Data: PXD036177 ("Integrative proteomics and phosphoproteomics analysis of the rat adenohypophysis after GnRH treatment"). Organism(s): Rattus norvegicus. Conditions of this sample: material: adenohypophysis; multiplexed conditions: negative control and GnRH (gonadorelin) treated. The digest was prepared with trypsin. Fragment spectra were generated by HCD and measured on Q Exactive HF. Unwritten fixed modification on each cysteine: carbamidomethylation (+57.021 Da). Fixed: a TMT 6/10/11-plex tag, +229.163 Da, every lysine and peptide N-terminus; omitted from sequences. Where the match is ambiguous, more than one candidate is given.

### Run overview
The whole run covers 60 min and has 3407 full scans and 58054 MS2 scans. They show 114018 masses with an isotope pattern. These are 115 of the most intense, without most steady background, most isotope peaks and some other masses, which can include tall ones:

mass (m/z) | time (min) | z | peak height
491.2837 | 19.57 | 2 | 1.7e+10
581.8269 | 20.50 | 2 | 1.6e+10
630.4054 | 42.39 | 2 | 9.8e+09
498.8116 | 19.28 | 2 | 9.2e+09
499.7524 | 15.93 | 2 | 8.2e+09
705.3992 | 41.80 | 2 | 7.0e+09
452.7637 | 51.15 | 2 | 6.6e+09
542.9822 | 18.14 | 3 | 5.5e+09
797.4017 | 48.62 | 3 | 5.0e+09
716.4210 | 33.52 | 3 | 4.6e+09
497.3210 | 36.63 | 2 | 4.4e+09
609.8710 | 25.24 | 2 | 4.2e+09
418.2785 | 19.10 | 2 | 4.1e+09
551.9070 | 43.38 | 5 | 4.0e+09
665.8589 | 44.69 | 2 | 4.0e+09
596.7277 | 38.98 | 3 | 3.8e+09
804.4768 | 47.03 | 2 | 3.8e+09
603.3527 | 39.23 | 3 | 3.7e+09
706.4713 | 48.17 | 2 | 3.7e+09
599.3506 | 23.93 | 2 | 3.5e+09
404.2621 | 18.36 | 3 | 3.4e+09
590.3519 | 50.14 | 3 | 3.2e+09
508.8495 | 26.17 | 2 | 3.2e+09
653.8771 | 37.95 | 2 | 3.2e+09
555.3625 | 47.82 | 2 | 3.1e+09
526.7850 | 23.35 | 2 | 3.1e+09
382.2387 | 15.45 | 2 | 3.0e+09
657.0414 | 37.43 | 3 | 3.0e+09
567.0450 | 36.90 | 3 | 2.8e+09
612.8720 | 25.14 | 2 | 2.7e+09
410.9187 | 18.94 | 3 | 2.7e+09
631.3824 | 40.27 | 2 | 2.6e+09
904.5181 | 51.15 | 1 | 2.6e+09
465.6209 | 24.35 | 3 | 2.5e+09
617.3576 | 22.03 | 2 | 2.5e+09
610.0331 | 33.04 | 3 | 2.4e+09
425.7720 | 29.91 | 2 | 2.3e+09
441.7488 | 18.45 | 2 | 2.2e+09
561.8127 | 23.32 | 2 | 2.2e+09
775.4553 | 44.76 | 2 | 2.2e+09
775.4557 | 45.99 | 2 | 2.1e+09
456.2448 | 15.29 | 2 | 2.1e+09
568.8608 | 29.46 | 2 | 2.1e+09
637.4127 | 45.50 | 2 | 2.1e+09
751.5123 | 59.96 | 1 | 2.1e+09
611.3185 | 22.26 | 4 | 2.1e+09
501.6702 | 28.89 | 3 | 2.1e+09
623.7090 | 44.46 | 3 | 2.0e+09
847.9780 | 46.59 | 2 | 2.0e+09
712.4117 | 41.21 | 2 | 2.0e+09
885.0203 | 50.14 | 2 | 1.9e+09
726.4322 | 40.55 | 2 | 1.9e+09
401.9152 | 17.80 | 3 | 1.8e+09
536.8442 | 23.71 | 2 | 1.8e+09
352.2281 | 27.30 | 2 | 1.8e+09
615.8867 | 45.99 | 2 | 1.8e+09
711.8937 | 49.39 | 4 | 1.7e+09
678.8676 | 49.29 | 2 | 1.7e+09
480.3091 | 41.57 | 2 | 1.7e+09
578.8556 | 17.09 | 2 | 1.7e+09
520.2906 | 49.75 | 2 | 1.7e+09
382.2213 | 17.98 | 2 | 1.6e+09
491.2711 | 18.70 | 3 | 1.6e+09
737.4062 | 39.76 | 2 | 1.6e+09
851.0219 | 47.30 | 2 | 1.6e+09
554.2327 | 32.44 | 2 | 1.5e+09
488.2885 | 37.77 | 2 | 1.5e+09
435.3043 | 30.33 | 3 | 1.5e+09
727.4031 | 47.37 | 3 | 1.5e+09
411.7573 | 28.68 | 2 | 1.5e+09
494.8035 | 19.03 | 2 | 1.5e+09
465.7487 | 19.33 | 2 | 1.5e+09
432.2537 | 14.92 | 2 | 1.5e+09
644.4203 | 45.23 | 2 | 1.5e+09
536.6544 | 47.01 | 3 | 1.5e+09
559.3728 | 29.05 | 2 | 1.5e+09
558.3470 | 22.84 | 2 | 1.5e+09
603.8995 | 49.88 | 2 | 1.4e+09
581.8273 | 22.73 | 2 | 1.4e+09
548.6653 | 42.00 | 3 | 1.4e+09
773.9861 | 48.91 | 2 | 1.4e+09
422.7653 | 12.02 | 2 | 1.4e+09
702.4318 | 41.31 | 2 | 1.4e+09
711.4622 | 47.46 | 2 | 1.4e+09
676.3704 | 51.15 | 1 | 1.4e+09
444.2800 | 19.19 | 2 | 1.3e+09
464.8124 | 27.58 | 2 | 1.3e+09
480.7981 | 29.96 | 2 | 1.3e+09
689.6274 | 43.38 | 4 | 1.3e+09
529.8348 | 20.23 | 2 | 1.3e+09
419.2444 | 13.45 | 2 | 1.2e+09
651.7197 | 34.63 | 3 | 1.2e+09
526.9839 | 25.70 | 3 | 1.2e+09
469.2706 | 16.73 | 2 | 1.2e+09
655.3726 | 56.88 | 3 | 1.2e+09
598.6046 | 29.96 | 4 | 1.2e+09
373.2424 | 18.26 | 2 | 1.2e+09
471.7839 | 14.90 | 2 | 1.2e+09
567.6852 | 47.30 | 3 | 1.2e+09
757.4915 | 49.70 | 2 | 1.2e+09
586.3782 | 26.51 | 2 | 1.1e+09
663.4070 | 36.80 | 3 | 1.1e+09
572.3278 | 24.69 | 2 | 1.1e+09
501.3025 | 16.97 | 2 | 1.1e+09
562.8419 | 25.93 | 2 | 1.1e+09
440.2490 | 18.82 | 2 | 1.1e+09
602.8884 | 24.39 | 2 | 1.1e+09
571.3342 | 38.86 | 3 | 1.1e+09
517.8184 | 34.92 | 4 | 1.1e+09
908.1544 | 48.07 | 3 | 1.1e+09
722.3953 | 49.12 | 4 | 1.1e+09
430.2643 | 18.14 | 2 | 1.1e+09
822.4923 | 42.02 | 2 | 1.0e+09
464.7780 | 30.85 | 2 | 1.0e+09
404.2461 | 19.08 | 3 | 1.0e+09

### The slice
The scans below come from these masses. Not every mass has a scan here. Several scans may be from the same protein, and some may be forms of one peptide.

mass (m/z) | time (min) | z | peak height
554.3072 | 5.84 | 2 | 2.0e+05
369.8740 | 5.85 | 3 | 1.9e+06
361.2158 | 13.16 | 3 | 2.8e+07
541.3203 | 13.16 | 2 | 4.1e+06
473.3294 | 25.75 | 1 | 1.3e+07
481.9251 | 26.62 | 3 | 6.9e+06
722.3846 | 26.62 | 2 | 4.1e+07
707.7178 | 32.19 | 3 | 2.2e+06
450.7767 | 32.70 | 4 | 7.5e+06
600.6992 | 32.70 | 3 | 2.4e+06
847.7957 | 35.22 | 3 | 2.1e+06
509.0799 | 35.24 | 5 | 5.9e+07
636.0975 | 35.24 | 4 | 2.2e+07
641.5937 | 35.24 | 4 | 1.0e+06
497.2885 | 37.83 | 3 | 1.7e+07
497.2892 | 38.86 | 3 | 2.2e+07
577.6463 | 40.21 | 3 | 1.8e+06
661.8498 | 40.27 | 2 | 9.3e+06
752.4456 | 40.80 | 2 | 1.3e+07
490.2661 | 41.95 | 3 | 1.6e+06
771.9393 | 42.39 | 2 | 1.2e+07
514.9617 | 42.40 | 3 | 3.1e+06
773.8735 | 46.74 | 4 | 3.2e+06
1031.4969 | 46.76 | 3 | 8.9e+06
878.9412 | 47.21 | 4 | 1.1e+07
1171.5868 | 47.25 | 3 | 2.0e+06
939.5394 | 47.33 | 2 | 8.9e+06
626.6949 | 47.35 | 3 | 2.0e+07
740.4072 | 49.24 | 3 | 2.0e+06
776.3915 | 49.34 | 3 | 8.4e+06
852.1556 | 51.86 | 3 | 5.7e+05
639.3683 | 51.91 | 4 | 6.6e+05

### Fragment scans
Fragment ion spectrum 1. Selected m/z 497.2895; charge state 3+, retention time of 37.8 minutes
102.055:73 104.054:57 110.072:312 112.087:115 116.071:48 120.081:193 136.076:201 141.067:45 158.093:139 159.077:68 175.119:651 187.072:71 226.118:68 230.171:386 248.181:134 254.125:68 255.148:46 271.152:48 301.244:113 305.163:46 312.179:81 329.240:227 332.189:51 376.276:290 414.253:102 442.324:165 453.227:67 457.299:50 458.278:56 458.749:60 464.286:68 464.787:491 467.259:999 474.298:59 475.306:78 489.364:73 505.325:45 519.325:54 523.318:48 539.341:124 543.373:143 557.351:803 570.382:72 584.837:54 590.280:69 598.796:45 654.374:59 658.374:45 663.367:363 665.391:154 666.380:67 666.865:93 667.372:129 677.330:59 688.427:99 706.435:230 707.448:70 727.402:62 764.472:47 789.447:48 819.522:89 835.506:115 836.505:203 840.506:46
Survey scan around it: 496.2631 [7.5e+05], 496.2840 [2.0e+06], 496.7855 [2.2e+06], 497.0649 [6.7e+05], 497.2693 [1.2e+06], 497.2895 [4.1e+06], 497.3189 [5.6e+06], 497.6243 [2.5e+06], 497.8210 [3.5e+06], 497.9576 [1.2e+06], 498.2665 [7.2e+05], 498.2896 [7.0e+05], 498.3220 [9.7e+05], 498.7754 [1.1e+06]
Matches:
1. VLN(deam)NRPIMFR 0.99
Protein: Ras GTPase-activating protein-binding protein 1 (G3bp1, D3ZYS7)
Interpreted peaks: 467.259 is y7²⁺; 557.351 is b3; 175.119 is y1; 230.171 is tag ion; 663.367 is y5; 329.240 is b1; 120.081 is immonium F; 442.324 is b2; 158.093 is y1-NH3; 539.341 is b3-H2O; 112.087 is immonium R-NH3; 301.244 is a1; 414.253 is b5²⁺; 453.227 is y3; 458.749 is y7-NH3²⁺; 654.374 is b4-NH3; 104.054 is immonium M; 584.837 is b8²⁺; 519.325 is b7²⁺; 332.189 is y5²⁺; 271.152 is int(NR); 305.163 is y2-NH3; 658.374 is b9²⁺

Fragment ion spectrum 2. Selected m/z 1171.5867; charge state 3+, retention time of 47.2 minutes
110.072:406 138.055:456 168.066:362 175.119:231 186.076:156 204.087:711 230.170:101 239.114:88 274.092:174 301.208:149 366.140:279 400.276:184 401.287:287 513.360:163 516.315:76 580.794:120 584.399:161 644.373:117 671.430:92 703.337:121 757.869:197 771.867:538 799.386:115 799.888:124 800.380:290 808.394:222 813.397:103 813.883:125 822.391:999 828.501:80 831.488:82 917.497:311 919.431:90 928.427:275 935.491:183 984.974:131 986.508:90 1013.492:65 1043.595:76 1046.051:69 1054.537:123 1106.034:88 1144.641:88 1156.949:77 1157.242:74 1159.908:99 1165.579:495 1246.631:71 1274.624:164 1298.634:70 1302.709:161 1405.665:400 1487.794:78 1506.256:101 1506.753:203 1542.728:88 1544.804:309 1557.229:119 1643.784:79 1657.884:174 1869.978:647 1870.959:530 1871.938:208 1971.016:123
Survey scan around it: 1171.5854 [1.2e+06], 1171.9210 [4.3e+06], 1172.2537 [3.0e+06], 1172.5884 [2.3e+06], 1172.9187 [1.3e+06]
Matches:
1. AVLASMDNENMHTPDIGGQGTTSQAIQDIIR 0.99
Protein: Isocitrate dehydrogenase [NAD] subunit gamma 1, mitochondrial (Idh3g, P41565)
Interpreted peaks: 822.391 is b13²⁺; 1869.978 is y18; 771.867 is b12²⁺; 1165.579 is precursor-H2O³⁺; 110.072 is immonium H; 1405.665 is b11; 917.497 is b7; 1544.804 is y15; 401.287 is y3; 928.427 is b15²⁺; 175.119 is y1; 400.276 is b2; 935.491 is y18²⁺; 1657.884 is y16; 1274.624 is b10; 513.360 is b3; 584.399 is b4; 1302.709 is y12; 301.208 is b1; 984.974 is b16²⁺; 813.883 is b13-NH3²⁺; 1971.016 is y19; 1054.537 is y20²⁺; 1557.229 is y29²⁺; 644.373 is y5; 813.397 is b13-H2O²⁺; 230.170 is tag ion; 671.430 is b5; 919.431 is b15-H2O²⁺; 1144.641 is y10; 1542.728 is b12; 239.114 is int(HT); 1106.034 is b19²⁺; 828.501 is y7; 1643.784 is b13; 1487.794 is y14; 1043.595 is y9; 516.315 is y4; 1246.631 is a10; 1298.634 is y24²⁺; 1013.492 is b17²⁺

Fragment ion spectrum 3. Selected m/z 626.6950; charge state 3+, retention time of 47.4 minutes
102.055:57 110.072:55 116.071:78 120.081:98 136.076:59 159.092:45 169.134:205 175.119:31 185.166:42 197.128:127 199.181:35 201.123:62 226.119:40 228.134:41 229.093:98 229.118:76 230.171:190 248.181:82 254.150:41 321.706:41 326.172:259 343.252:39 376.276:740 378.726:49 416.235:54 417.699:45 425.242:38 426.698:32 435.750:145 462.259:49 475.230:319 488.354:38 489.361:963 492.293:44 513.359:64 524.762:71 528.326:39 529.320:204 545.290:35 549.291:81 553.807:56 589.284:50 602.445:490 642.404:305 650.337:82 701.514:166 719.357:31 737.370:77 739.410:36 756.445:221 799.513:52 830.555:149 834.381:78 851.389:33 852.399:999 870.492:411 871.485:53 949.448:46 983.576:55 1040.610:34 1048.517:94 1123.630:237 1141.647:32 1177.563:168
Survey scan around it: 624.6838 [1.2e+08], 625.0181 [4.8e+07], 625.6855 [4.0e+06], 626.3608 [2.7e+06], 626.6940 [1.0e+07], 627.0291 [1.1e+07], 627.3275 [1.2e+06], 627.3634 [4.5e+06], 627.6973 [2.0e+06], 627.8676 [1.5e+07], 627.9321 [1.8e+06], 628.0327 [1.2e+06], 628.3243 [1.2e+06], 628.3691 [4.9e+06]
Matches:
1. TMSTSDPVEVLIK 0.99
Protein: Protein LYRIC (Mtdh, Q9Z1W6)
Interpreted peaks: 852.399 is b6; 489.361 is y2; 376.276 is y1; 602.445 is y3; 326.172 is int(PVE); 169.134 is int(PV-CO); 230.171 is tag ion; 1177.563 is b9; 701.514 is y4; 830.555 is y5; 197.128 is int(PV); 1048.517 is b8; 650.337 is b4; 549.291 is b3; 834.381 is b6-H2O; 737.370 is b5; 229.118 is int(VE); 201.123 is int(VE-CO); 102.055 is immonium E; 462.259 is b2; 949.448 is b7; 425.242 is int(PVEV); 719.357 is b5-H2O

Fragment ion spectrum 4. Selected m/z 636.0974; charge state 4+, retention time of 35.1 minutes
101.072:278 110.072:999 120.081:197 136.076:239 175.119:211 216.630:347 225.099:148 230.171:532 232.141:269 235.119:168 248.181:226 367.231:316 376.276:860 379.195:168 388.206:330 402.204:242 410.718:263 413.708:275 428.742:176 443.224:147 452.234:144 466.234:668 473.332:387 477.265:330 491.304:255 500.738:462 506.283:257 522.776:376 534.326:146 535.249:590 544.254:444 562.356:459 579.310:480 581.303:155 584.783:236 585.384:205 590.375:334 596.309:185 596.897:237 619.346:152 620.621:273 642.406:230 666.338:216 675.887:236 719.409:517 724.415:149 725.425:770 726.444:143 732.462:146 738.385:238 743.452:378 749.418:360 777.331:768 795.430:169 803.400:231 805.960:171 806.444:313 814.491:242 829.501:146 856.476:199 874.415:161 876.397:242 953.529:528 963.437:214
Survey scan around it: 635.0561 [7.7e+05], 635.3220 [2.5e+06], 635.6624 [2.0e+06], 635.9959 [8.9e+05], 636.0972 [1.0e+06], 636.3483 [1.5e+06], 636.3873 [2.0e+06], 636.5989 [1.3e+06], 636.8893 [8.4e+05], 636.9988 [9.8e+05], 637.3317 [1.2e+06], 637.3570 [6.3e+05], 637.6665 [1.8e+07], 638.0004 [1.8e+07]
Matches:
1. HPDSHQLFIGNLPHEVDK 0.99
Protein: Ras GTPase-activating protein-binding protein 1 (G3bp1, D3ZYS7)
Interpreted peaks: 110.072 is immonium H; 376.276 is y1; 466.234 is b6²⁺; 230.171 is tag ion; 953.529 is y6; 719.409 is y4; 579.310 is b3; 522.776 is b7²⁺; 749.418 is y11²⁺; 590.375 is y3; 477.265 is y6²⁺; 367.231 is b1; 101.072 is immonium Q; 491.304 is y2; 402.204 is b5²⁺; 738.385 is b11²⁺; 675.887 is y10²⁺; 803.400 is b5; 666.338 is b4; 856.476 is y5; 120.081 is immonium F; 596.309 is b8²⁺; 428.742 is y5²⁺; 805.960 is y12²⁺; 235.119 is int(PH); 619.346 is y9²⁺; 225.099 is int(SH)
Looks chimeric with: EILGTAQSVGCNVDGR (3+), giving 175.119 is y1; 232.141 is y2; 585.384 is b3; 642.406 is b4; 743.452 is b5; 777.331 is y7; 814.491 is b6; 876.397 is y8; 963.437 is y9

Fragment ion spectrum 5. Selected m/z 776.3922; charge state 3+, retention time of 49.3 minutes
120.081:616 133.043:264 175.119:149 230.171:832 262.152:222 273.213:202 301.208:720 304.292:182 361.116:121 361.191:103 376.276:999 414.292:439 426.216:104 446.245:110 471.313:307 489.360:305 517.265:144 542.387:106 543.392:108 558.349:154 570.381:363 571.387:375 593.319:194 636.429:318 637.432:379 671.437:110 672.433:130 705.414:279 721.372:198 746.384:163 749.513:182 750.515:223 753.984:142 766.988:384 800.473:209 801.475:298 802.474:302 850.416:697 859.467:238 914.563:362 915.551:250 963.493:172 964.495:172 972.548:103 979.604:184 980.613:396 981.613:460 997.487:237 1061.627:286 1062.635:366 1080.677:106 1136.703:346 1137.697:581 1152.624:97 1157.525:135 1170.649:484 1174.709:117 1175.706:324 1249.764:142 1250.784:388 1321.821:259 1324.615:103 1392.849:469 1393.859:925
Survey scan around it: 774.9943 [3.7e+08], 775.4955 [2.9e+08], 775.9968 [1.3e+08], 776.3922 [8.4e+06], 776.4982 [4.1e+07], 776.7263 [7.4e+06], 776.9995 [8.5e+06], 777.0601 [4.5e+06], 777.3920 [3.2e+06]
Matches:
1. SEFQEFCPTILQQLDSR 0.99
Protein: Metal cation symporter ZIP14 (Slc39a14, A0A8I6ABU1)
Interpreted peaks: 230.171 is tag ion; 850.416 is b5; 120.081 is immonium F; 1170.649 is y10; 133.043 is immonium C(cam); 859.467 is y7; 997.487 is b6; 262.152 is y2; 721.372 is b4; 593.319 is b3; 746.384 is y6; 175.119 is y1; 1157.525 is b7; 446.245 is b2; 972.548 is y8; 1152.624 is y10-H2O
Looks chimeric with: ALGVTEIFIK (2+), giving 376.276 is y1; 414.292 is b2; 471.313 is b3; 489.360 is y2; 570.381 is b4; 636.429 is y3; 749.513 is y4; 800.473 is b6; 979.604 is y6

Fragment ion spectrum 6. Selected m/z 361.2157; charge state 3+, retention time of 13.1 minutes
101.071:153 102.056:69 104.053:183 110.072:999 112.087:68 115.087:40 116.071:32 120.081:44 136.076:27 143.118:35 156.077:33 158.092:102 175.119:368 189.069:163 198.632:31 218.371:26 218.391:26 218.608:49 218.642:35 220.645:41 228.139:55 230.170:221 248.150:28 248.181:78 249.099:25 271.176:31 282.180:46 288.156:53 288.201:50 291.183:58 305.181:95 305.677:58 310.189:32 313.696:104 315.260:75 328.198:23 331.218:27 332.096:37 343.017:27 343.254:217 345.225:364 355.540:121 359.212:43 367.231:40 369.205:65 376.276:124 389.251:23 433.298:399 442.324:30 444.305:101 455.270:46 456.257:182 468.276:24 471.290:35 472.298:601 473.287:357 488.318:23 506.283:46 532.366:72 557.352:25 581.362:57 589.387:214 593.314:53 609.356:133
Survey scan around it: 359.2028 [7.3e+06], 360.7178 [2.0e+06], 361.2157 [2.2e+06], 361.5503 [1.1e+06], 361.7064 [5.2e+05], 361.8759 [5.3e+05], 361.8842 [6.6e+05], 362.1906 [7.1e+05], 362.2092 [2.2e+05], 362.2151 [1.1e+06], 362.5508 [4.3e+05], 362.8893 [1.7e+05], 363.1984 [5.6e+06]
Matches:
1. LEHQGIR 0.99
Protein: Vacuolar protein sorting-associated protein 26A (Vps26a, Q6AY86)
Interpreted peaks: 110.072 is immonium H; 472.298 is b2; 175.119 is y1; 345.225 is y3; 473.287 is y4; 230.170 is tag ion; 343.254 is b1; 456.257 is y4-NH3; 101.071 is immonium Q; 609.356 is b3; 355.540 is precursor-NH3³⁺; 158.092 is y1-NH3; 444.305 is a2; 305.181 is b3²⁺; 315.260 is a1; 102.056 is immonium E; 112.087 is immonium R-NH3; 305.677 is y5²⁺; 581.362 is a3; 593.314 is y5-NH3; 288.201 is y2; 455.270 is y4-H2O; 271.176 is y2-NH3; 328.198 is y3-NH3

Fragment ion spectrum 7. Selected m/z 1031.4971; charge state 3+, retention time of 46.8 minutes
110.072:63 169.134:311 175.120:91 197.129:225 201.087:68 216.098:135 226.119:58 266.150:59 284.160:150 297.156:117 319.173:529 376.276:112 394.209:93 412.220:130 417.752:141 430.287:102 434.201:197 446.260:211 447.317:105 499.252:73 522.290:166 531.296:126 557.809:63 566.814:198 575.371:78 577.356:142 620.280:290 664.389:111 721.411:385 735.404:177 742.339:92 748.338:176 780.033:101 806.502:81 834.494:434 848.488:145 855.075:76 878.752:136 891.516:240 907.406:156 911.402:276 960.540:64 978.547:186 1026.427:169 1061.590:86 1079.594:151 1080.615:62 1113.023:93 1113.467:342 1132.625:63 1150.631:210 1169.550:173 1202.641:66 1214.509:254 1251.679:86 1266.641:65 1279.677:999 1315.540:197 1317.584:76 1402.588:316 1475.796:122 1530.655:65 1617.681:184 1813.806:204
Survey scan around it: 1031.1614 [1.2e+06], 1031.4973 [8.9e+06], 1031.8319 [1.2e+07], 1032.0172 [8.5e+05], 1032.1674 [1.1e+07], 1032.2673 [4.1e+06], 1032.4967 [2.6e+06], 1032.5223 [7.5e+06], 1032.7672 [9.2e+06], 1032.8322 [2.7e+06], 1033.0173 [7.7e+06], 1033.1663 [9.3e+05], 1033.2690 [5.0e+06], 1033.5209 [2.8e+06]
Matches:
1. SIFSGIGSTAEPVSQSTTSDYQWDGSR 0.99
Protein: Protein LYRIC (Mtdh, Q9Z1W6)
Interpreted peaks: 1279.677 is b11; 319.173 is y3; 834.494 is b6; 721.411 is b5; 1113.467 is y9; 1402.588 is y12; 169.134 is int(PV-CO); 620.280 is y5; 911.402 is y7; 1214.509 is y10; 891.516 is b7; 197.129 is int(PV); 1150.631 is b10; 1813.806 is y16; 434.201 is y4; 978.547 is b8; 1617.681 is y14; 748.338 is y6; 1026.427 is y8; 907.406 is y16²⁺; 1079.594 is b9; 284.160 is int(PVS); 577.356 is b3; 216.098 is int(SQ); 412.220 is int(PVSQ); 1475.796 is b13; 664.389 is b4; 430.287 is b2; 175.120 is y1; 1251.679 is a11; 1061.590 is b9-H2O; 806.502 is a6; 499.252 is int(PVSQS); 201.087 is int(AE); 1530.655 is y13; 960.540 is b8-H2O; 1132.625 is b10-H2O; 266.150 is int(PVS-H2O)

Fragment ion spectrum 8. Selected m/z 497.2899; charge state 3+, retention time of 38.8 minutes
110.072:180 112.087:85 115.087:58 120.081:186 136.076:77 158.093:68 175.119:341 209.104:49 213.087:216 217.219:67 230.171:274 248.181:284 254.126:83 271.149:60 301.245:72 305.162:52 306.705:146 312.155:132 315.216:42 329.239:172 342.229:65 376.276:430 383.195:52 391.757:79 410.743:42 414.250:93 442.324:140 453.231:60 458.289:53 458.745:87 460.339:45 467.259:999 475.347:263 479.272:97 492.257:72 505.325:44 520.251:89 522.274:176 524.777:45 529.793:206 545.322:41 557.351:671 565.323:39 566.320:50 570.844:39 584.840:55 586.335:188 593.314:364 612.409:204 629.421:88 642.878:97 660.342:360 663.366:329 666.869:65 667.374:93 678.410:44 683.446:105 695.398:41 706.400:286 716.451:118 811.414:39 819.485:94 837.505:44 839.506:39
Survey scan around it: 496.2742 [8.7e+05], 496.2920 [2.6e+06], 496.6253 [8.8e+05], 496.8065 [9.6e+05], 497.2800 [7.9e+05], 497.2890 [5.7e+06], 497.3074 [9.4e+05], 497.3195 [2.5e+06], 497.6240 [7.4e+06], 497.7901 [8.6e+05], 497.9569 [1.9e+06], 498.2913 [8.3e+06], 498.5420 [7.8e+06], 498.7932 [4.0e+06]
The same precursor as scan 1. Recurring here: that scan's b2, b3, b5²⁺, b8²⁺, y1, y3, y5 and y7²⁺.
Matches:
1. VLN(deam)NRPIMFR 0.99
Protein: Ras GTPase-activating protein-binding protein 1 (G3bp1, D3ZYS7)
Interpreted peaks: 467.259 is y7²⁺; 557.351 is b3; 175.119 is y1; 663.366 is y5; 230.171 is tag ion; 120.081 is immonium F; 329.239 is b1; 442.324 is b2; 414.250 is b5²⁺; 458.745 is y7-NH3²⁺; 112.087 is immonium R-NH3; 301.245 is a1; 158.093 is y1-NH3; 453.231 is y3; 584.840 is b8²⁺; 305.162 is y2-NH3; 524.777 is y8²⁺

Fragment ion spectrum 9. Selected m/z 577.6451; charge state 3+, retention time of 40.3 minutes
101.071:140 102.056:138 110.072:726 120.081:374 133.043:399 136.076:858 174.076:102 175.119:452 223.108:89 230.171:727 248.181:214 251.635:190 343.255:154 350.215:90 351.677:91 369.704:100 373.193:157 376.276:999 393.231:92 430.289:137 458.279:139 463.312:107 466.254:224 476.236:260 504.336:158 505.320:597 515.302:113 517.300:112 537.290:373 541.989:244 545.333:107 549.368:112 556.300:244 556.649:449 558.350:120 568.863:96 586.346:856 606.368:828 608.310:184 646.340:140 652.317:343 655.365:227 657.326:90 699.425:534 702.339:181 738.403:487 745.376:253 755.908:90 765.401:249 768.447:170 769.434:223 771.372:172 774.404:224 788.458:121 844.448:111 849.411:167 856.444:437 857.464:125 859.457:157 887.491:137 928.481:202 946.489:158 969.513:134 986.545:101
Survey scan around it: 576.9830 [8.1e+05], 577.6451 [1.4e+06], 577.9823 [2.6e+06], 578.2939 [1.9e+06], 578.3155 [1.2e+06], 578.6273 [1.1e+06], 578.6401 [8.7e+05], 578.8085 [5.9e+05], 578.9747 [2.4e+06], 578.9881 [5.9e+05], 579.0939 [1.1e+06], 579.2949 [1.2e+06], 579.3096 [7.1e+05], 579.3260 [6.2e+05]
Matches:
1. VGMEQLVHNATFR 0.98
Protein: Formin homology 2 domain containing 1 (Fhod1, A0A0G2JZ38)
Interpreted peaks: 230.171 is tag ion; 110.072 is immonium H; 175.119 is y1; 120.081 is immonium F; 745.376 is y6; 774.404 is b5; 608.310 is y5; 373.193 is y6²⁺; 646.340 is b4; 101.071 is immonium Q; 102.056 is immonium E; 887.491 is b6; 969.513 is b7-NH3; 517.300 is b3; 844.448 is y7; 986.545 is b7

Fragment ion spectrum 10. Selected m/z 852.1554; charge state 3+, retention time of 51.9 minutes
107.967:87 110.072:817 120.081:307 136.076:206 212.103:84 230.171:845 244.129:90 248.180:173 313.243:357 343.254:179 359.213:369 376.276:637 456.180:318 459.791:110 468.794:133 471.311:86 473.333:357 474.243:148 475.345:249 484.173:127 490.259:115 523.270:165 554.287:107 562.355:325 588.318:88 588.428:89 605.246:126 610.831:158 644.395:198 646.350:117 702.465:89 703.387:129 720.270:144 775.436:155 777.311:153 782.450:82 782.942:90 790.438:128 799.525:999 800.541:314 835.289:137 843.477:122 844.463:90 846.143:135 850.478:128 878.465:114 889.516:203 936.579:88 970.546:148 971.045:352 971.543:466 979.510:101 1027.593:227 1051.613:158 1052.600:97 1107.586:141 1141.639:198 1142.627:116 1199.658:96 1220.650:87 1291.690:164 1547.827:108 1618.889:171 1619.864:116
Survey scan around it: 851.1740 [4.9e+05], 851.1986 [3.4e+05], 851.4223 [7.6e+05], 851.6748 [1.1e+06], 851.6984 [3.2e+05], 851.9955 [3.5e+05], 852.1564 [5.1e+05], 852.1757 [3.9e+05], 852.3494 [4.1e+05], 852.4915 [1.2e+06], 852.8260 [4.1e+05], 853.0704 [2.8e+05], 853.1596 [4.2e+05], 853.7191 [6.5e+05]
Matches:
1. IQTMFEQLALVDHPNIVK 0.99
Protein: Nuclear receptor binding protein 2 (Nrbp2, D3ZA69)
Interpreted peaks: 799.525 is y5; 230.171 is tag ion; 110.072 is immonium H; 376.276 is y1; 120.081 is immonium F; 475.345 is y2; 343.254 is b1; 1618.889 is b12; 1291.690 is b9; 1051.613 is y7; 1107.586 is b7; 846.143 is precursor-H2O³⁺; 468.794 is y6²⁺; 850.478 is b5; 878.465 is b13²⁺; 979.510 is b6; 702.465 is y4; 588.428 is y3; 936.579 is y6; 1220.650 is b8; 471.311 is b2

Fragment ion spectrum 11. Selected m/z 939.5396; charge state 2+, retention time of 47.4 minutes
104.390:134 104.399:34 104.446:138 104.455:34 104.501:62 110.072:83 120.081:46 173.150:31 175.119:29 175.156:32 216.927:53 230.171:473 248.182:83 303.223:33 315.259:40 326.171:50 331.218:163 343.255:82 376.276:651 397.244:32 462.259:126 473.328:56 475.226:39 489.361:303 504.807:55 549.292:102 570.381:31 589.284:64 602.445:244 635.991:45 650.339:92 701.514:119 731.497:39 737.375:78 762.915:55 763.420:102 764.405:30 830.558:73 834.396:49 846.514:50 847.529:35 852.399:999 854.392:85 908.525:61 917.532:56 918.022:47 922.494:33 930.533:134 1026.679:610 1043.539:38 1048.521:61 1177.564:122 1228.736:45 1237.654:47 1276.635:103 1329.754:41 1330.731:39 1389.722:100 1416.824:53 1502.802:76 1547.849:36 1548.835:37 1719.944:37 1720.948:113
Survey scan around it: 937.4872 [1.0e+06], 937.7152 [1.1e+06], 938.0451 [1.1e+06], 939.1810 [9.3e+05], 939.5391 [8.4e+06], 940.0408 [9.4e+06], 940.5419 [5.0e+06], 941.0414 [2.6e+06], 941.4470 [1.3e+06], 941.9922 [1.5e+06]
Same neutral mass as scan 3, at another charge and at about the same time. The peaks in common include scan 3's b6, b8, b9, y1, y2, y3, y4 and y5.
Matches:
1. TMSTSDPVEVLIK 0.99
Protein: Protein LYRIC (Mtdh, Q9Z1W6)
Interpreted peaks: 852.399 is b6; 376.276 is y1; 1026.679 is y7; 230.171 is tag ion; 489.361 is y2; 602.445 is y3; 331.218 is b1; 930.533 is precursor-H2O²⁺; 462.259 is b2; 1177.564 is b9; 701.514 is y4; 1276.635 is b10; 549.292 is b3; 1389.722 is b11; 650.339 is b4; 737.375 is b5; 1502.802 is b12; 830.558 is y5; 1048.521 is b8; 1416.824 is y11; 326.171 is int(PVE); 834.396 is b6-H2O; 1228.736 is y9; 1547.849 is y12; 303.223 is a1

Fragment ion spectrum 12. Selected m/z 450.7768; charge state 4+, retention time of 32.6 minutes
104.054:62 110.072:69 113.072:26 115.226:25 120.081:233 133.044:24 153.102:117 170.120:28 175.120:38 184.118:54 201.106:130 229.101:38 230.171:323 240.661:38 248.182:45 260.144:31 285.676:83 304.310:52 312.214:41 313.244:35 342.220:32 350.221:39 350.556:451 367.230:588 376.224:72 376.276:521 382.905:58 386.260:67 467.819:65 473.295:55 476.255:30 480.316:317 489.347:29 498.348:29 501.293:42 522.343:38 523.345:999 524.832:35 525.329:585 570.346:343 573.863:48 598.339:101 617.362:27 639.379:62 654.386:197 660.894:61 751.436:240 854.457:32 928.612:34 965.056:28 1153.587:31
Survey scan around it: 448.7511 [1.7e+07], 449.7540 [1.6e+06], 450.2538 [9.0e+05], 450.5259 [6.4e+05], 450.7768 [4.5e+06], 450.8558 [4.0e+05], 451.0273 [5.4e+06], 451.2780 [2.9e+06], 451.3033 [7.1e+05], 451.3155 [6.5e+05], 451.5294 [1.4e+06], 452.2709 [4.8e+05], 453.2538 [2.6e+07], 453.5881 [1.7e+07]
Matches:
1. HLPKDPMFK 0.99
Protein: Citrate synthase, mitochondrial (Cs, Q8VHF5)
Interpreted peaks: 523.345 is y2; 367.230 is b1; 525.329 is b5²⁺; 376.276 is y1; 350.556 is b5³⁺; 570.346 is int(PKD); 230.171 is tag ion; 480.316 is b2; 751.436 is y4; 120.081 is immonium F; 654.386 is y3; 201.106 is int(PM-CO); 376.224 is y4²⁺; 110.072 is immonium H; 467.819 is b4²⁺; 104.054 is immonium M; 639.379 is b7²⁺; 660.894 is y7²⁺; 382.905 is b6³⁺; 473.295 is int(KD); 184.118 is b1²⁺; 573.863 is b6²⁺; 312.214 is b4³⁺; 229.101 is int(PM); 240.661 is b2²⁺

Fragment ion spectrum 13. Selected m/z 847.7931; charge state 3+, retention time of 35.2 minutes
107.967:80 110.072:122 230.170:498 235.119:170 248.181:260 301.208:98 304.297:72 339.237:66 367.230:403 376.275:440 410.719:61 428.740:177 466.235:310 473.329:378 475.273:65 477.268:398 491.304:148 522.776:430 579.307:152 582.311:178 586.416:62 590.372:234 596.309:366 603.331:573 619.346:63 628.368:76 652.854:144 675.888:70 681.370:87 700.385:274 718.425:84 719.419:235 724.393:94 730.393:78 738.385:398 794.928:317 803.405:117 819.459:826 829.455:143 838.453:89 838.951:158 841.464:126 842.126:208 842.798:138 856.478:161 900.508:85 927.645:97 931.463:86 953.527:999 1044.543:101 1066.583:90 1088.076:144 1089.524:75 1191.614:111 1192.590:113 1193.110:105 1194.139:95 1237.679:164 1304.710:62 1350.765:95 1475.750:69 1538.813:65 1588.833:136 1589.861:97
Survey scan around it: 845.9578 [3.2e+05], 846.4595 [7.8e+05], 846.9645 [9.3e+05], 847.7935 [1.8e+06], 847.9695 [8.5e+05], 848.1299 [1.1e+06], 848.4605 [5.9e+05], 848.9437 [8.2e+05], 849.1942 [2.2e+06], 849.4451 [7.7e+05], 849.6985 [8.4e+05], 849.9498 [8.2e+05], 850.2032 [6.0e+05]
The same neutral mass as scan 4, at another charge and at about the same time. Recurring here: scan 4's y3, y4, y5, y5²⁺, y6, y6²⁺, y9²⁺ and y10²⁺.
Matches:
1. HPDSHQLFIGNLPHEVDK 0.99
Protein: Ras GTPase-activating protein-binding protein 1 (G3bp1, D3ZYS7)
Interpreted peaks: 953.527 is y6; 230.170 is tag ion; 376.275 is y1; 522.776 is b7²⁺; 367.230 is b1; 738.385 is b11²⁺; 477.268 is y6²⁺; 596.309 is b8²⁺; 794.928 is b12²⁺; 466.235 is b6²⁺; 719.419 is y4; 590.372 is y3; 842.126 is precursor-NH3³⁺; 582.311 is y8-NH3²⁺; 428.740 is y5²⁺; 235.119 is int(PH); 1237.679 is y9; 856.478 is y5; 579.307 is b3; 491.304 is y2; 652.854 is b9²⁺; 1088.076 is y17²⁺; 1588.833 is b12; 110.072 is immonium H; 803.405 is b5; 1191.614 is b8; 1044.543 is b7; 1350.765 is y10; 838.453 is y5-H2O; 681.370 is b10²⁺; 931.463 is b6; 675.888 is y10²⁺; 1475.750 is b11; 339.237 is a1; 619.346 is y9²⁺; 1304.710 is b9

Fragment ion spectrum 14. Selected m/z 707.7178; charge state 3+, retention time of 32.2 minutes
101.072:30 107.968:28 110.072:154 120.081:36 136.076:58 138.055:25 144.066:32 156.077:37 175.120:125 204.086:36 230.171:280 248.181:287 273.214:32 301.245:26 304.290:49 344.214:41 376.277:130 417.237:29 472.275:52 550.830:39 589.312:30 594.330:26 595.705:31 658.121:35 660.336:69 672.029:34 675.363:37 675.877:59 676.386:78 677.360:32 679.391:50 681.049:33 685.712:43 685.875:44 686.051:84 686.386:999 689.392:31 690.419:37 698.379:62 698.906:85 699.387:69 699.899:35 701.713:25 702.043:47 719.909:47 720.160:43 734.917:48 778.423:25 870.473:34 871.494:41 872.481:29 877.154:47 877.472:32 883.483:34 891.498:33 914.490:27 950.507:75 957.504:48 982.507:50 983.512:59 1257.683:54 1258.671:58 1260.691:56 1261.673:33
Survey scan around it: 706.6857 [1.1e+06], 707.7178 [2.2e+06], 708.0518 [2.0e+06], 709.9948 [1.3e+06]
Matches:
1. NQMGPISPGKPM(ox)FSR 0.90
Protein: Family with sequence similarity 120 member C (Fam120c, A0A8I6A052)
Interpreted peaks: 686.386 is precursor-CH4SO³⁺; 230.171 is tag ion; 175.120 is y1; 660.336 is b4; 472.275 is b2; 957.504 is b7; 734.917 is b10²⁺; 702.043 is precursor-NH3³⁺; 344.214 is b1; 120.081 is immonium F; 870.473 is b6; 101.072 is immonium Q; 589.312 is y5-CH4SO; 701.713 is precursor-H2O³⁺

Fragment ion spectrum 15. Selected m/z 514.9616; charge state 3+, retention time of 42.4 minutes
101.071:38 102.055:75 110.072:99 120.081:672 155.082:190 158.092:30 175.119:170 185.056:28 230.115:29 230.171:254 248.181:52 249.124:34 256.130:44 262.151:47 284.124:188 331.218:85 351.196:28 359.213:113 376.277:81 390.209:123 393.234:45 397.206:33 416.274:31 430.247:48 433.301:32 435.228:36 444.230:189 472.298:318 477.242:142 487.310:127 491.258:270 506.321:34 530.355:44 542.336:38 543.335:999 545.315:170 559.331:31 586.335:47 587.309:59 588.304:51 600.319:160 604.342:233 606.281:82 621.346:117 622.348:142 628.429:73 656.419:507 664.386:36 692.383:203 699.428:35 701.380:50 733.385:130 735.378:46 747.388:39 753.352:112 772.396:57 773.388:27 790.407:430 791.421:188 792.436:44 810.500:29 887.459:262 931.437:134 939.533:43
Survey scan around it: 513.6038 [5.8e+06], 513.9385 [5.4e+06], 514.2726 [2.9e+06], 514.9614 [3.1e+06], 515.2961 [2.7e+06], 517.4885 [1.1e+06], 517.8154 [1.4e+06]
Matches:
1. ELALPGELTQSR 0.99
Protein: Vacuolar protein sorting-associated protein 26A (Vps26a, Q6AY86)
Interpreted peaks: 543.335 is b3; 656.419 is b4; 790.407 is y7; 472.298 is b2; 491.258 is y4; 887.459 is y8; 230.171 is tag ion; 604.342 is y5; 155.082 is int(PG); 444.230 is y8²⁺; 284.124 is int(PGE); 175.119 is y1; 733.385 is y6; 390.209 is y3; 359.213 is b1; 331.218 is a1; 102.055 is immonium E; 772.396 is y7-H2O; 262.151 is y2; 586.335 is y5-H2O; 939.533 is b7; 101.071 is immonium Q; 435.228 is y8-H2O²⁺; 397.206 is int(LPGE); 158.092 is y1-NH3; 230.115 is int(TQ); 810.500 is b6

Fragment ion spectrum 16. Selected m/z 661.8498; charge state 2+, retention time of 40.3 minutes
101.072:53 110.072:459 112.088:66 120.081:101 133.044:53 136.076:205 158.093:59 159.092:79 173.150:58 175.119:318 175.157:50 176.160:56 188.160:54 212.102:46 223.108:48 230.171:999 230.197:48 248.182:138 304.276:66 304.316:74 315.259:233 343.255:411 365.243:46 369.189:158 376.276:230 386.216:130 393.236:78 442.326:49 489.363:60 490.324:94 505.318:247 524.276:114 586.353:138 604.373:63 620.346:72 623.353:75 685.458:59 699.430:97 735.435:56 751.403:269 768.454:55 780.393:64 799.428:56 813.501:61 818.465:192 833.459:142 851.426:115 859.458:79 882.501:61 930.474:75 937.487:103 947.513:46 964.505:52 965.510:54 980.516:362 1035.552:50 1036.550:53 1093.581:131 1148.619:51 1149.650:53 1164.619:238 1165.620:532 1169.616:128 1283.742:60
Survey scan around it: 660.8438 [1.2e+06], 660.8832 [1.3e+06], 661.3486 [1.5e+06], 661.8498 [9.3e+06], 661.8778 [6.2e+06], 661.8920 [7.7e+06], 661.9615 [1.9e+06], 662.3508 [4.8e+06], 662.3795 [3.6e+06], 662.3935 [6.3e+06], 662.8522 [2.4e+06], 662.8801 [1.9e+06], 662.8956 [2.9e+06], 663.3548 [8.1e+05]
Matches:
1. YMVQWPGGR 0.99
Protein: Family with sequence similarity 120 member C (Fam120c, A0A8I6A052)
Interpreted peaks: 230.171 is tag ion; 175.119 is y1; 751.403 is b4; 136.076 is immonium Y; 369.189 is y4-NH3; 386.216 is y4; 524.276 is b2; 937.487 is b5; 159.092 is immonium W; 393.236 is b1; 623.353 is b3; 930.474 is y8; 112.088 is immonium R-NH3; 158.093 is y1-NH3; 799.428 is y7; 101.072 is immonium Q; 365.243 is a1; 212.102 is int(PGG)

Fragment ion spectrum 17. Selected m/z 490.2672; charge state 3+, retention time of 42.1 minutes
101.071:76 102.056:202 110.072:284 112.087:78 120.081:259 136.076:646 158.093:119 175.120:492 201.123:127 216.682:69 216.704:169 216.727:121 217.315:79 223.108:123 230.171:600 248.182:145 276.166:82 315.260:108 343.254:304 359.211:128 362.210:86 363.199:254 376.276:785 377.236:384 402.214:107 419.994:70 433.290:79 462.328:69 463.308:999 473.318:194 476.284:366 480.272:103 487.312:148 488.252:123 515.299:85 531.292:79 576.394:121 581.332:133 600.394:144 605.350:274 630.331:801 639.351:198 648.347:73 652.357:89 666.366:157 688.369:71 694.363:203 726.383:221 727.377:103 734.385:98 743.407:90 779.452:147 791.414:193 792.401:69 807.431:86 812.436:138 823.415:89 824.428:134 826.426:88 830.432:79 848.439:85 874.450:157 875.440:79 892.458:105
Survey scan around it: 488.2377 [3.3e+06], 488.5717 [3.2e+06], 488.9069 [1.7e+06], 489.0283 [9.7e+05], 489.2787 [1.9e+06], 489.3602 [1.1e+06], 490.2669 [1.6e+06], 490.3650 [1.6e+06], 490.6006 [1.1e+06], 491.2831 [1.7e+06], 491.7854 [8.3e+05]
Matches:
1. GDLDISYITSR 0.99
Protein: Cyclin-G-associated kinase (Gak, P97874)
Interpreted peaks: 630.331 is b4; 136.076 is immonium Y; 230.171 is tag ion; 175.120 is y1; 476.284 is y4; 363.199 is y3; 726.383 is y6; 639.351 is y5; 487.312 is a3; 812.436 is b6-H2O; 158.093 is y1-NH3; 402.214 is b2; 743.407 is b5; 515.299 is b3; 830.432 is b6; 112.087 is immonium R-NH3

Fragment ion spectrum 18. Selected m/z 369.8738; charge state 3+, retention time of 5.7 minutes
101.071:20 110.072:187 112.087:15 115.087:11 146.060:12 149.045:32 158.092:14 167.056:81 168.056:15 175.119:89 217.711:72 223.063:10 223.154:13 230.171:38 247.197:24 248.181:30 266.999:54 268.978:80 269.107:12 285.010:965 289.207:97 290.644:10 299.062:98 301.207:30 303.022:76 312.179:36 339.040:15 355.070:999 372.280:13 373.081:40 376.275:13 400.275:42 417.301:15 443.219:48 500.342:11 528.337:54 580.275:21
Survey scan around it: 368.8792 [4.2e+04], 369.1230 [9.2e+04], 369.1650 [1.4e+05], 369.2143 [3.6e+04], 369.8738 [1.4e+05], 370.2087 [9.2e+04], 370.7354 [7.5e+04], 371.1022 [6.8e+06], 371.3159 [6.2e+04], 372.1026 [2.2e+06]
Matches:
1. AVQHMHR 0.99
Protein: Cyclin-G-associated kinase (Gak, P97874)
Interpreted peaks: 110.072 is immonium H; 175.119 is y1; 528.337 is b3; 443.219 is y3; 400.275 is b2; 230.171 is tag ion; 312.179 is y2; 301.207 is b1; 580.275 is y4; 101.071 is immonium Q; 112.087 is immonium R-NH3; 158.092 is y1-NH3; 372.280 is a2; 500.342 is a3; 290.644 is y4²⁺

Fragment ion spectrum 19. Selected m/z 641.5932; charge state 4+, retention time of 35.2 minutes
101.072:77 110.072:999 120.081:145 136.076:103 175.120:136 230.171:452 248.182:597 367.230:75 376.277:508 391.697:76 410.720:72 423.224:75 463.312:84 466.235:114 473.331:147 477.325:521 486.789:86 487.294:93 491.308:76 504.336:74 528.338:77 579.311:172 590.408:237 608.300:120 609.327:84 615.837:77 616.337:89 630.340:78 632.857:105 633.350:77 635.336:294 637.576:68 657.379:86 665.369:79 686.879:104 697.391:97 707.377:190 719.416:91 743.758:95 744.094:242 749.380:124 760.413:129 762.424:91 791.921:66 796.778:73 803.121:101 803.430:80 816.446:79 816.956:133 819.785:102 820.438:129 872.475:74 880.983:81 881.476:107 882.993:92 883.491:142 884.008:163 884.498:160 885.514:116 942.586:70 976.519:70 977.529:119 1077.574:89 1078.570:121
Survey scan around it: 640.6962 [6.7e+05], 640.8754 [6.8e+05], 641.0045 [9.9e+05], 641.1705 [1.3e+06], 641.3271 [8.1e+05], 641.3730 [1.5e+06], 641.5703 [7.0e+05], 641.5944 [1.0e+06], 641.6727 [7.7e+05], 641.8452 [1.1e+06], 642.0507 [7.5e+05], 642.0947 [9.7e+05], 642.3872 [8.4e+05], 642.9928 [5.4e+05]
Matches: no confident match

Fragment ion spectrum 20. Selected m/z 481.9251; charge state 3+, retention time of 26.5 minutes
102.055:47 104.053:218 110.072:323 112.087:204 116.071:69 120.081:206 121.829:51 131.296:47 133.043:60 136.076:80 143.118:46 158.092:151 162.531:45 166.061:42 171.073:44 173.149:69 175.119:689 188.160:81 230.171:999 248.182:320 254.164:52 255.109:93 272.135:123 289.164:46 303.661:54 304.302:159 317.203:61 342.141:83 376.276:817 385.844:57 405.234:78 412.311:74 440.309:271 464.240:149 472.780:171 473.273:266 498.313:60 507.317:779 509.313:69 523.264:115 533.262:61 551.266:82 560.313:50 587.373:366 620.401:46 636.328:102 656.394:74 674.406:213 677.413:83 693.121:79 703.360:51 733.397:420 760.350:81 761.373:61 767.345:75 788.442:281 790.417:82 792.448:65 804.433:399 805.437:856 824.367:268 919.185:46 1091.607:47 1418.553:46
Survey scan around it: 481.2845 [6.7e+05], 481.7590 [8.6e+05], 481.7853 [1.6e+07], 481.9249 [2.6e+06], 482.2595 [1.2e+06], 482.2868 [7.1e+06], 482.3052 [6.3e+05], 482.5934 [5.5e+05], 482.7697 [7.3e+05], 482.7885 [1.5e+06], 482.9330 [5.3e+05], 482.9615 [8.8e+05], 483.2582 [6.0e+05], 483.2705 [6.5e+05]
Matches:
1. SM(ox)STDGLMK 0.99
Protein: Citrate synthase, mitochondrial (Cs, Q8VHF5)
Interpreted peaks: 230.171 is tag ion; 376.276 is y1; 507.317 is y2; 824.367 is b6; 104.053 is immonium M; 464.240 is b2; 551.266 is b3; 767.345 is b5; 792.448 is y5; 317.203 is b1; 533.262 is b3-H2O; 254.164 is y2²⁺; 620.401 is y3

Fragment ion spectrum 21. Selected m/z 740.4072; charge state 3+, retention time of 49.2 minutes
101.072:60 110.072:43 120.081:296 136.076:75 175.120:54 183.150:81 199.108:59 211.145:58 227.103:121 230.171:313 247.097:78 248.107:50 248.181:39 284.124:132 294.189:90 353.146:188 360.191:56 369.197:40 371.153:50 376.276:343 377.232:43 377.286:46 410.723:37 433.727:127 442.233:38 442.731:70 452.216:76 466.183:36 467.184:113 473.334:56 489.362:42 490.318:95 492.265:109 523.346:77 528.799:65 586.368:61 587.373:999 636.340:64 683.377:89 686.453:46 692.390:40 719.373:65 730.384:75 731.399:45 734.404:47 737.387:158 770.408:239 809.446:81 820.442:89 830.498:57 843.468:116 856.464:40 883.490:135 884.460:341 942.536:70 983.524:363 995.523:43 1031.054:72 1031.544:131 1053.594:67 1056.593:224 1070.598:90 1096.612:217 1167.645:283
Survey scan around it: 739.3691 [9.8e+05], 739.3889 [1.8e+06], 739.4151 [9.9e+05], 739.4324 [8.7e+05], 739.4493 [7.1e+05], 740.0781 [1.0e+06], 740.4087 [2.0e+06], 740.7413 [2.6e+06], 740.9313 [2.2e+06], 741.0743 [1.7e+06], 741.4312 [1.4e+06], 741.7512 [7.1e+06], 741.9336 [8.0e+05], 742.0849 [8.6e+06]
Matches:
1. FMQTFVLAPEGSVANK and a sodium ion in place of a proton (+21.982 Da), position not fixed by the fragments 0.90
Protein: Ras GTPase-activating protein-binding protein 1 (G3bp1, D3ZYS7)
Interpreted peaks: 983.524 is b6; 376.276 is y1; 884.460 is b5; 230.171 is tag ion; 120.081 is immonium F; 1167.645 is b8; 1096.612 is b7; 737.387 is b4; 490.318 is y2; 719.373 is b4-H2O; 636.340 is b3; 101.072 is immonium Q; 734.404 is precursor-H2O³⁺; 856.464 is y14²⁺

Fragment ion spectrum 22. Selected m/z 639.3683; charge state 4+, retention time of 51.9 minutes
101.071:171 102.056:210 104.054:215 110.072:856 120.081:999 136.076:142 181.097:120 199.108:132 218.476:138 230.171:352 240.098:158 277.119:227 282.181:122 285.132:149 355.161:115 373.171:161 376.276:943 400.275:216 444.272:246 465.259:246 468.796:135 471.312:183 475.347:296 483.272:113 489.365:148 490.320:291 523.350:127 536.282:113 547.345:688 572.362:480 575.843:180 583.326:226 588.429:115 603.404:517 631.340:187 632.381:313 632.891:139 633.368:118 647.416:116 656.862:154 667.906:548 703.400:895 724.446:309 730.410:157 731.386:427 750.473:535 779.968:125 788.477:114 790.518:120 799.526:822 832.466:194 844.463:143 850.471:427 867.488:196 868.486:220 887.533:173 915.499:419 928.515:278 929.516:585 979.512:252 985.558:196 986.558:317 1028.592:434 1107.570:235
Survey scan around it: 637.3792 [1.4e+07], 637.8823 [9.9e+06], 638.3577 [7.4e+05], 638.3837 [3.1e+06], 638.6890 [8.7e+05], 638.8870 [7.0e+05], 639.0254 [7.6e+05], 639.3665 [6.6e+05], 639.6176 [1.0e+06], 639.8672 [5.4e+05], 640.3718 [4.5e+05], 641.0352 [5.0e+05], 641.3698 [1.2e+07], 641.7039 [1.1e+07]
The same neutral mass as scan 10, in a different charge state and at about the same time. Shared peaks include scan 10's b5, b6, b7, y1, y2, y3, y5 and y6²⁺.
Matches:
1. IQTMFEQLALVDHPNIVK 0.99
Protein: Nuclear receptor binding protein 2 (Nrbp2, D3ZA69)
Interpreted peaks: 120.081 is immonium F; 376.276 is y1; 703.400 is b4; 110.072 is immonium H; 799.526 is y5; 667.906 is y10²⁺; 572.362 is b3; 850.471 is b5; 230.171 is tag ion; 632.381 is y9²⁺; 724.446 is y11²⁺; 475.347 is y2; 979.512 is b6; 1107.570 is b7; 277.119 is int(FE); 104.054 is immonium M; 102.056 is immonium E; 832.466 is b5-H2O; 471.312 is b2; 575.843 is y8²⁺; 101.071 is immonium Q; 468.796 is y6²⁺; 779.968 is y12-NH3²⁺; 588.429 is y3; 788.477 is y12²⁺
Looks chimeric with: DALSDLALHFLNK (3+), giving 490.320 is y2; 603.404 is y3; 750.473 is y4; 844.463 is b6; 887.533 is y5; 915.499 is b7

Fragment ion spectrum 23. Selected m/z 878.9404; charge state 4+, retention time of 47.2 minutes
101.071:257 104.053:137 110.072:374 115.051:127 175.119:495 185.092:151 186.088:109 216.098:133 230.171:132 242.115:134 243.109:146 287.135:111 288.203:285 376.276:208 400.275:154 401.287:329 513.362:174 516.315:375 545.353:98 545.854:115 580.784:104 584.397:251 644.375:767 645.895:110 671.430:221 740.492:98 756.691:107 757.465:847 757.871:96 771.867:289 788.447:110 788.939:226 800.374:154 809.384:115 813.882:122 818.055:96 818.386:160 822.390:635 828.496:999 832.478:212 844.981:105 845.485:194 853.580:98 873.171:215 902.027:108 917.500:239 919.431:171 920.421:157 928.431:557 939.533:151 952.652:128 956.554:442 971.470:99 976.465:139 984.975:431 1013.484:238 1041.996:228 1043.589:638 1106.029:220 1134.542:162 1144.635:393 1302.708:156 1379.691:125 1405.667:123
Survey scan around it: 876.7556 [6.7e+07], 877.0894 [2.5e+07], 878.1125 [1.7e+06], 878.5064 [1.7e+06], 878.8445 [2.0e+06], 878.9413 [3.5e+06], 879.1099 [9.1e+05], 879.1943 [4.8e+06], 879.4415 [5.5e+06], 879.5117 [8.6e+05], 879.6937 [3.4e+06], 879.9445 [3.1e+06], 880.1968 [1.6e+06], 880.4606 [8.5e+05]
Same neutral mass as scan 2, in a different charge state and at about the same time. The peaks in common include that scan's y1, y3, y4, y5, y7, y9, y10 and y12.
Matches:
1. AVLASMDNENMHTPDIGGQGTTSQAIQDIIR 0.99
Protein: Isocitrate dehydrogenase [NAD] subunit gamma 1, mitochondrial (Idh3g, P41565)
Interpreted peaks: 828.496 is y7; 757.465 is y6; 644.375 is y5; 1043.589 is y9; 822.390 is b13²⁺; 928.431 is b15²⁺; 175.119 is y1; 956.554 is y8; 984.975 is b16²⁺; 1144.635 is y10; 516.315 is y4; 110.072 is immonium H; 401.287 is y3; 771.867 is b12²⁺; 288.203 is y2; 101.071 is immonium Q; 584.397 is b4; 917.500 is b7; 1013.484 is b17²⁺; 1041.996 is b18²⁺; 671.430 is b5; 1106.029 is b19²⁺; 513.362 is b3; 919.431 is b15-H2O²⁺; 1134.542 is b20²⁺; 1302.708 is y12; 400.275 is b2; 939.533 is y8-NH3; 243.109 is int(GGQ); 976.465 is b16-NH3²⁺; 104.053 is immonium M; 216.098 is int(SQ); 230.171 is tag ion; 115.051 is int(GG); 1405.667 is b11; 813.882 is b13-NH3²⁺; 287.135 is int(QGT); 186.088 is int(GQ)

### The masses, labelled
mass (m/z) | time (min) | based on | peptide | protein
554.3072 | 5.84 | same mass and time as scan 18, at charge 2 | AVQHMHR | Gak
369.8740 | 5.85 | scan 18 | AVQHMHR | Gak
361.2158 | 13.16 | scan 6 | LEHQGIR | Vps26a
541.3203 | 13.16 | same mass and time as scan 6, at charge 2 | LEHQGIR | Vps26a
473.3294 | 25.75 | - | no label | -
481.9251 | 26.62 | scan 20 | SM(ox)STDGLMK | Cs
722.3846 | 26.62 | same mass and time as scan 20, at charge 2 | SM(ox)STDGLMK | Cs
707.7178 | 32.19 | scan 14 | NQMGPISPGKPM(ox)FSR | Fam120c
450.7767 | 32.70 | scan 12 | HLPKDPMFK | Cs
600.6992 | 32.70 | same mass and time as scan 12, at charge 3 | HLPKDPMFK | Cs
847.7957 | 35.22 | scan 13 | HPDSHQLFIGNLPHEVDK | G3bp1
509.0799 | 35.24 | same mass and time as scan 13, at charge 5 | HPDSHQLFIGNLPHEVDK | G3bp1
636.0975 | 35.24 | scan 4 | HPDSHQLFIGNLPHEVDK | G3bp1
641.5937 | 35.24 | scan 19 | no label | -
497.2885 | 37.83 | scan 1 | VLN(deam)NRPIMFR | G3bp1
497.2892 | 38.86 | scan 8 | VLN(deam)NRPIMFR | G3bp1
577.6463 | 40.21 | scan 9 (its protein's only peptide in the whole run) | VGMEQLVHNATFR | Fhod1 (rests on one peptide)
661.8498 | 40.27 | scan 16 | YMVQWPGGR | Fam120c
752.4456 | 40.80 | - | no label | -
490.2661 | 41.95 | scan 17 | GDLDISYITSR | Gak
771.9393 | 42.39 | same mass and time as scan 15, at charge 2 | ELALPGELTQSR | Vps26a
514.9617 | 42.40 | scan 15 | ELALPGELTQSR | Vps26a
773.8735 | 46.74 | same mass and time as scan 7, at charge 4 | SIFSGIGSTAEPVSQSTTSDYQWDGSR | Mtdh
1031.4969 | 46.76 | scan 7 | SIFSGIGSTAEPVSQSTTSDYQWDGSR | Mtdh
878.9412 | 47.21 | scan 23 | AVLASMDNENMHTPDIGGQGTTSQAIQDIIR | Idh3g
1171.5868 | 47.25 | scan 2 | AVLASMDNENMHTPDIGGQGTTSQAIQDIIR | Idh3g
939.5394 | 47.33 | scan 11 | TMSTSDPVEVLIK | Mtdh
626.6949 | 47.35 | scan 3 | TMSTSDPVEVLIK | Mtdh
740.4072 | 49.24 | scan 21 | FMQTFVLAPEGSVANK, carrying a sodium ion in place of a proton (+21.982 Da) at an undetermined site | G3bp1
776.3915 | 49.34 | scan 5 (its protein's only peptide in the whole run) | SEFQEFCPTILQQLDSR | Slc39a14 (rests on one peptide)
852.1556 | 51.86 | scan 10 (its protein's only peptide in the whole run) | IQTMFEQLALVDHPNIVK | Nrbp2 (rests on one peptide)
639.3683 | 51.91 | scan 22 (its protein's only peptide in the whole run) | IQTMFEQLALVDHPNIVK | Nrbp2 (rests on one peptide)

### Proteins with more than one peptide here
- Scans 1, 4, 8, 13 and 21: 3 peptides of Ras GTPase-activating protein-binding protein 1 (G3bp1, D3ZYS7). These scans cover residues 108-123, 334-351 and 392-401 of its 465 residues.
- Scans 3, 7 and 11: 2 peptides of Protein LYRIC (Mtdh, Q9Z1W6). These scans cover residues 343-369 and 491-503 of its 581 residues.
- Scans 6 and 15: 2 peptides of Vacuolar protein sorting-associated protein 26A (Vps26a, Q6AY86). These scans cover residues 63-69 and 94-105 of its 327 residues.
- Scans 12 and 20: 2 peptides of Citrate synthase, mitochondrial (Cs, Q8VHF5). These scans cover residues 367-375 and 451-459 of its 466 residues.
- Scans 14 and 16: 2 peptides of Family with sequence similarity 120 member C (Fam120c, A0A8I6A052). These scans cover residues 568-582 and 905-913 of its 1229 residues.
- Scans 17 and 18: 2 peptides of Cyclin-G-associated kinase (Gak, P97874). These scans cover residues 158-164 and 404-414 of its 1305 residues.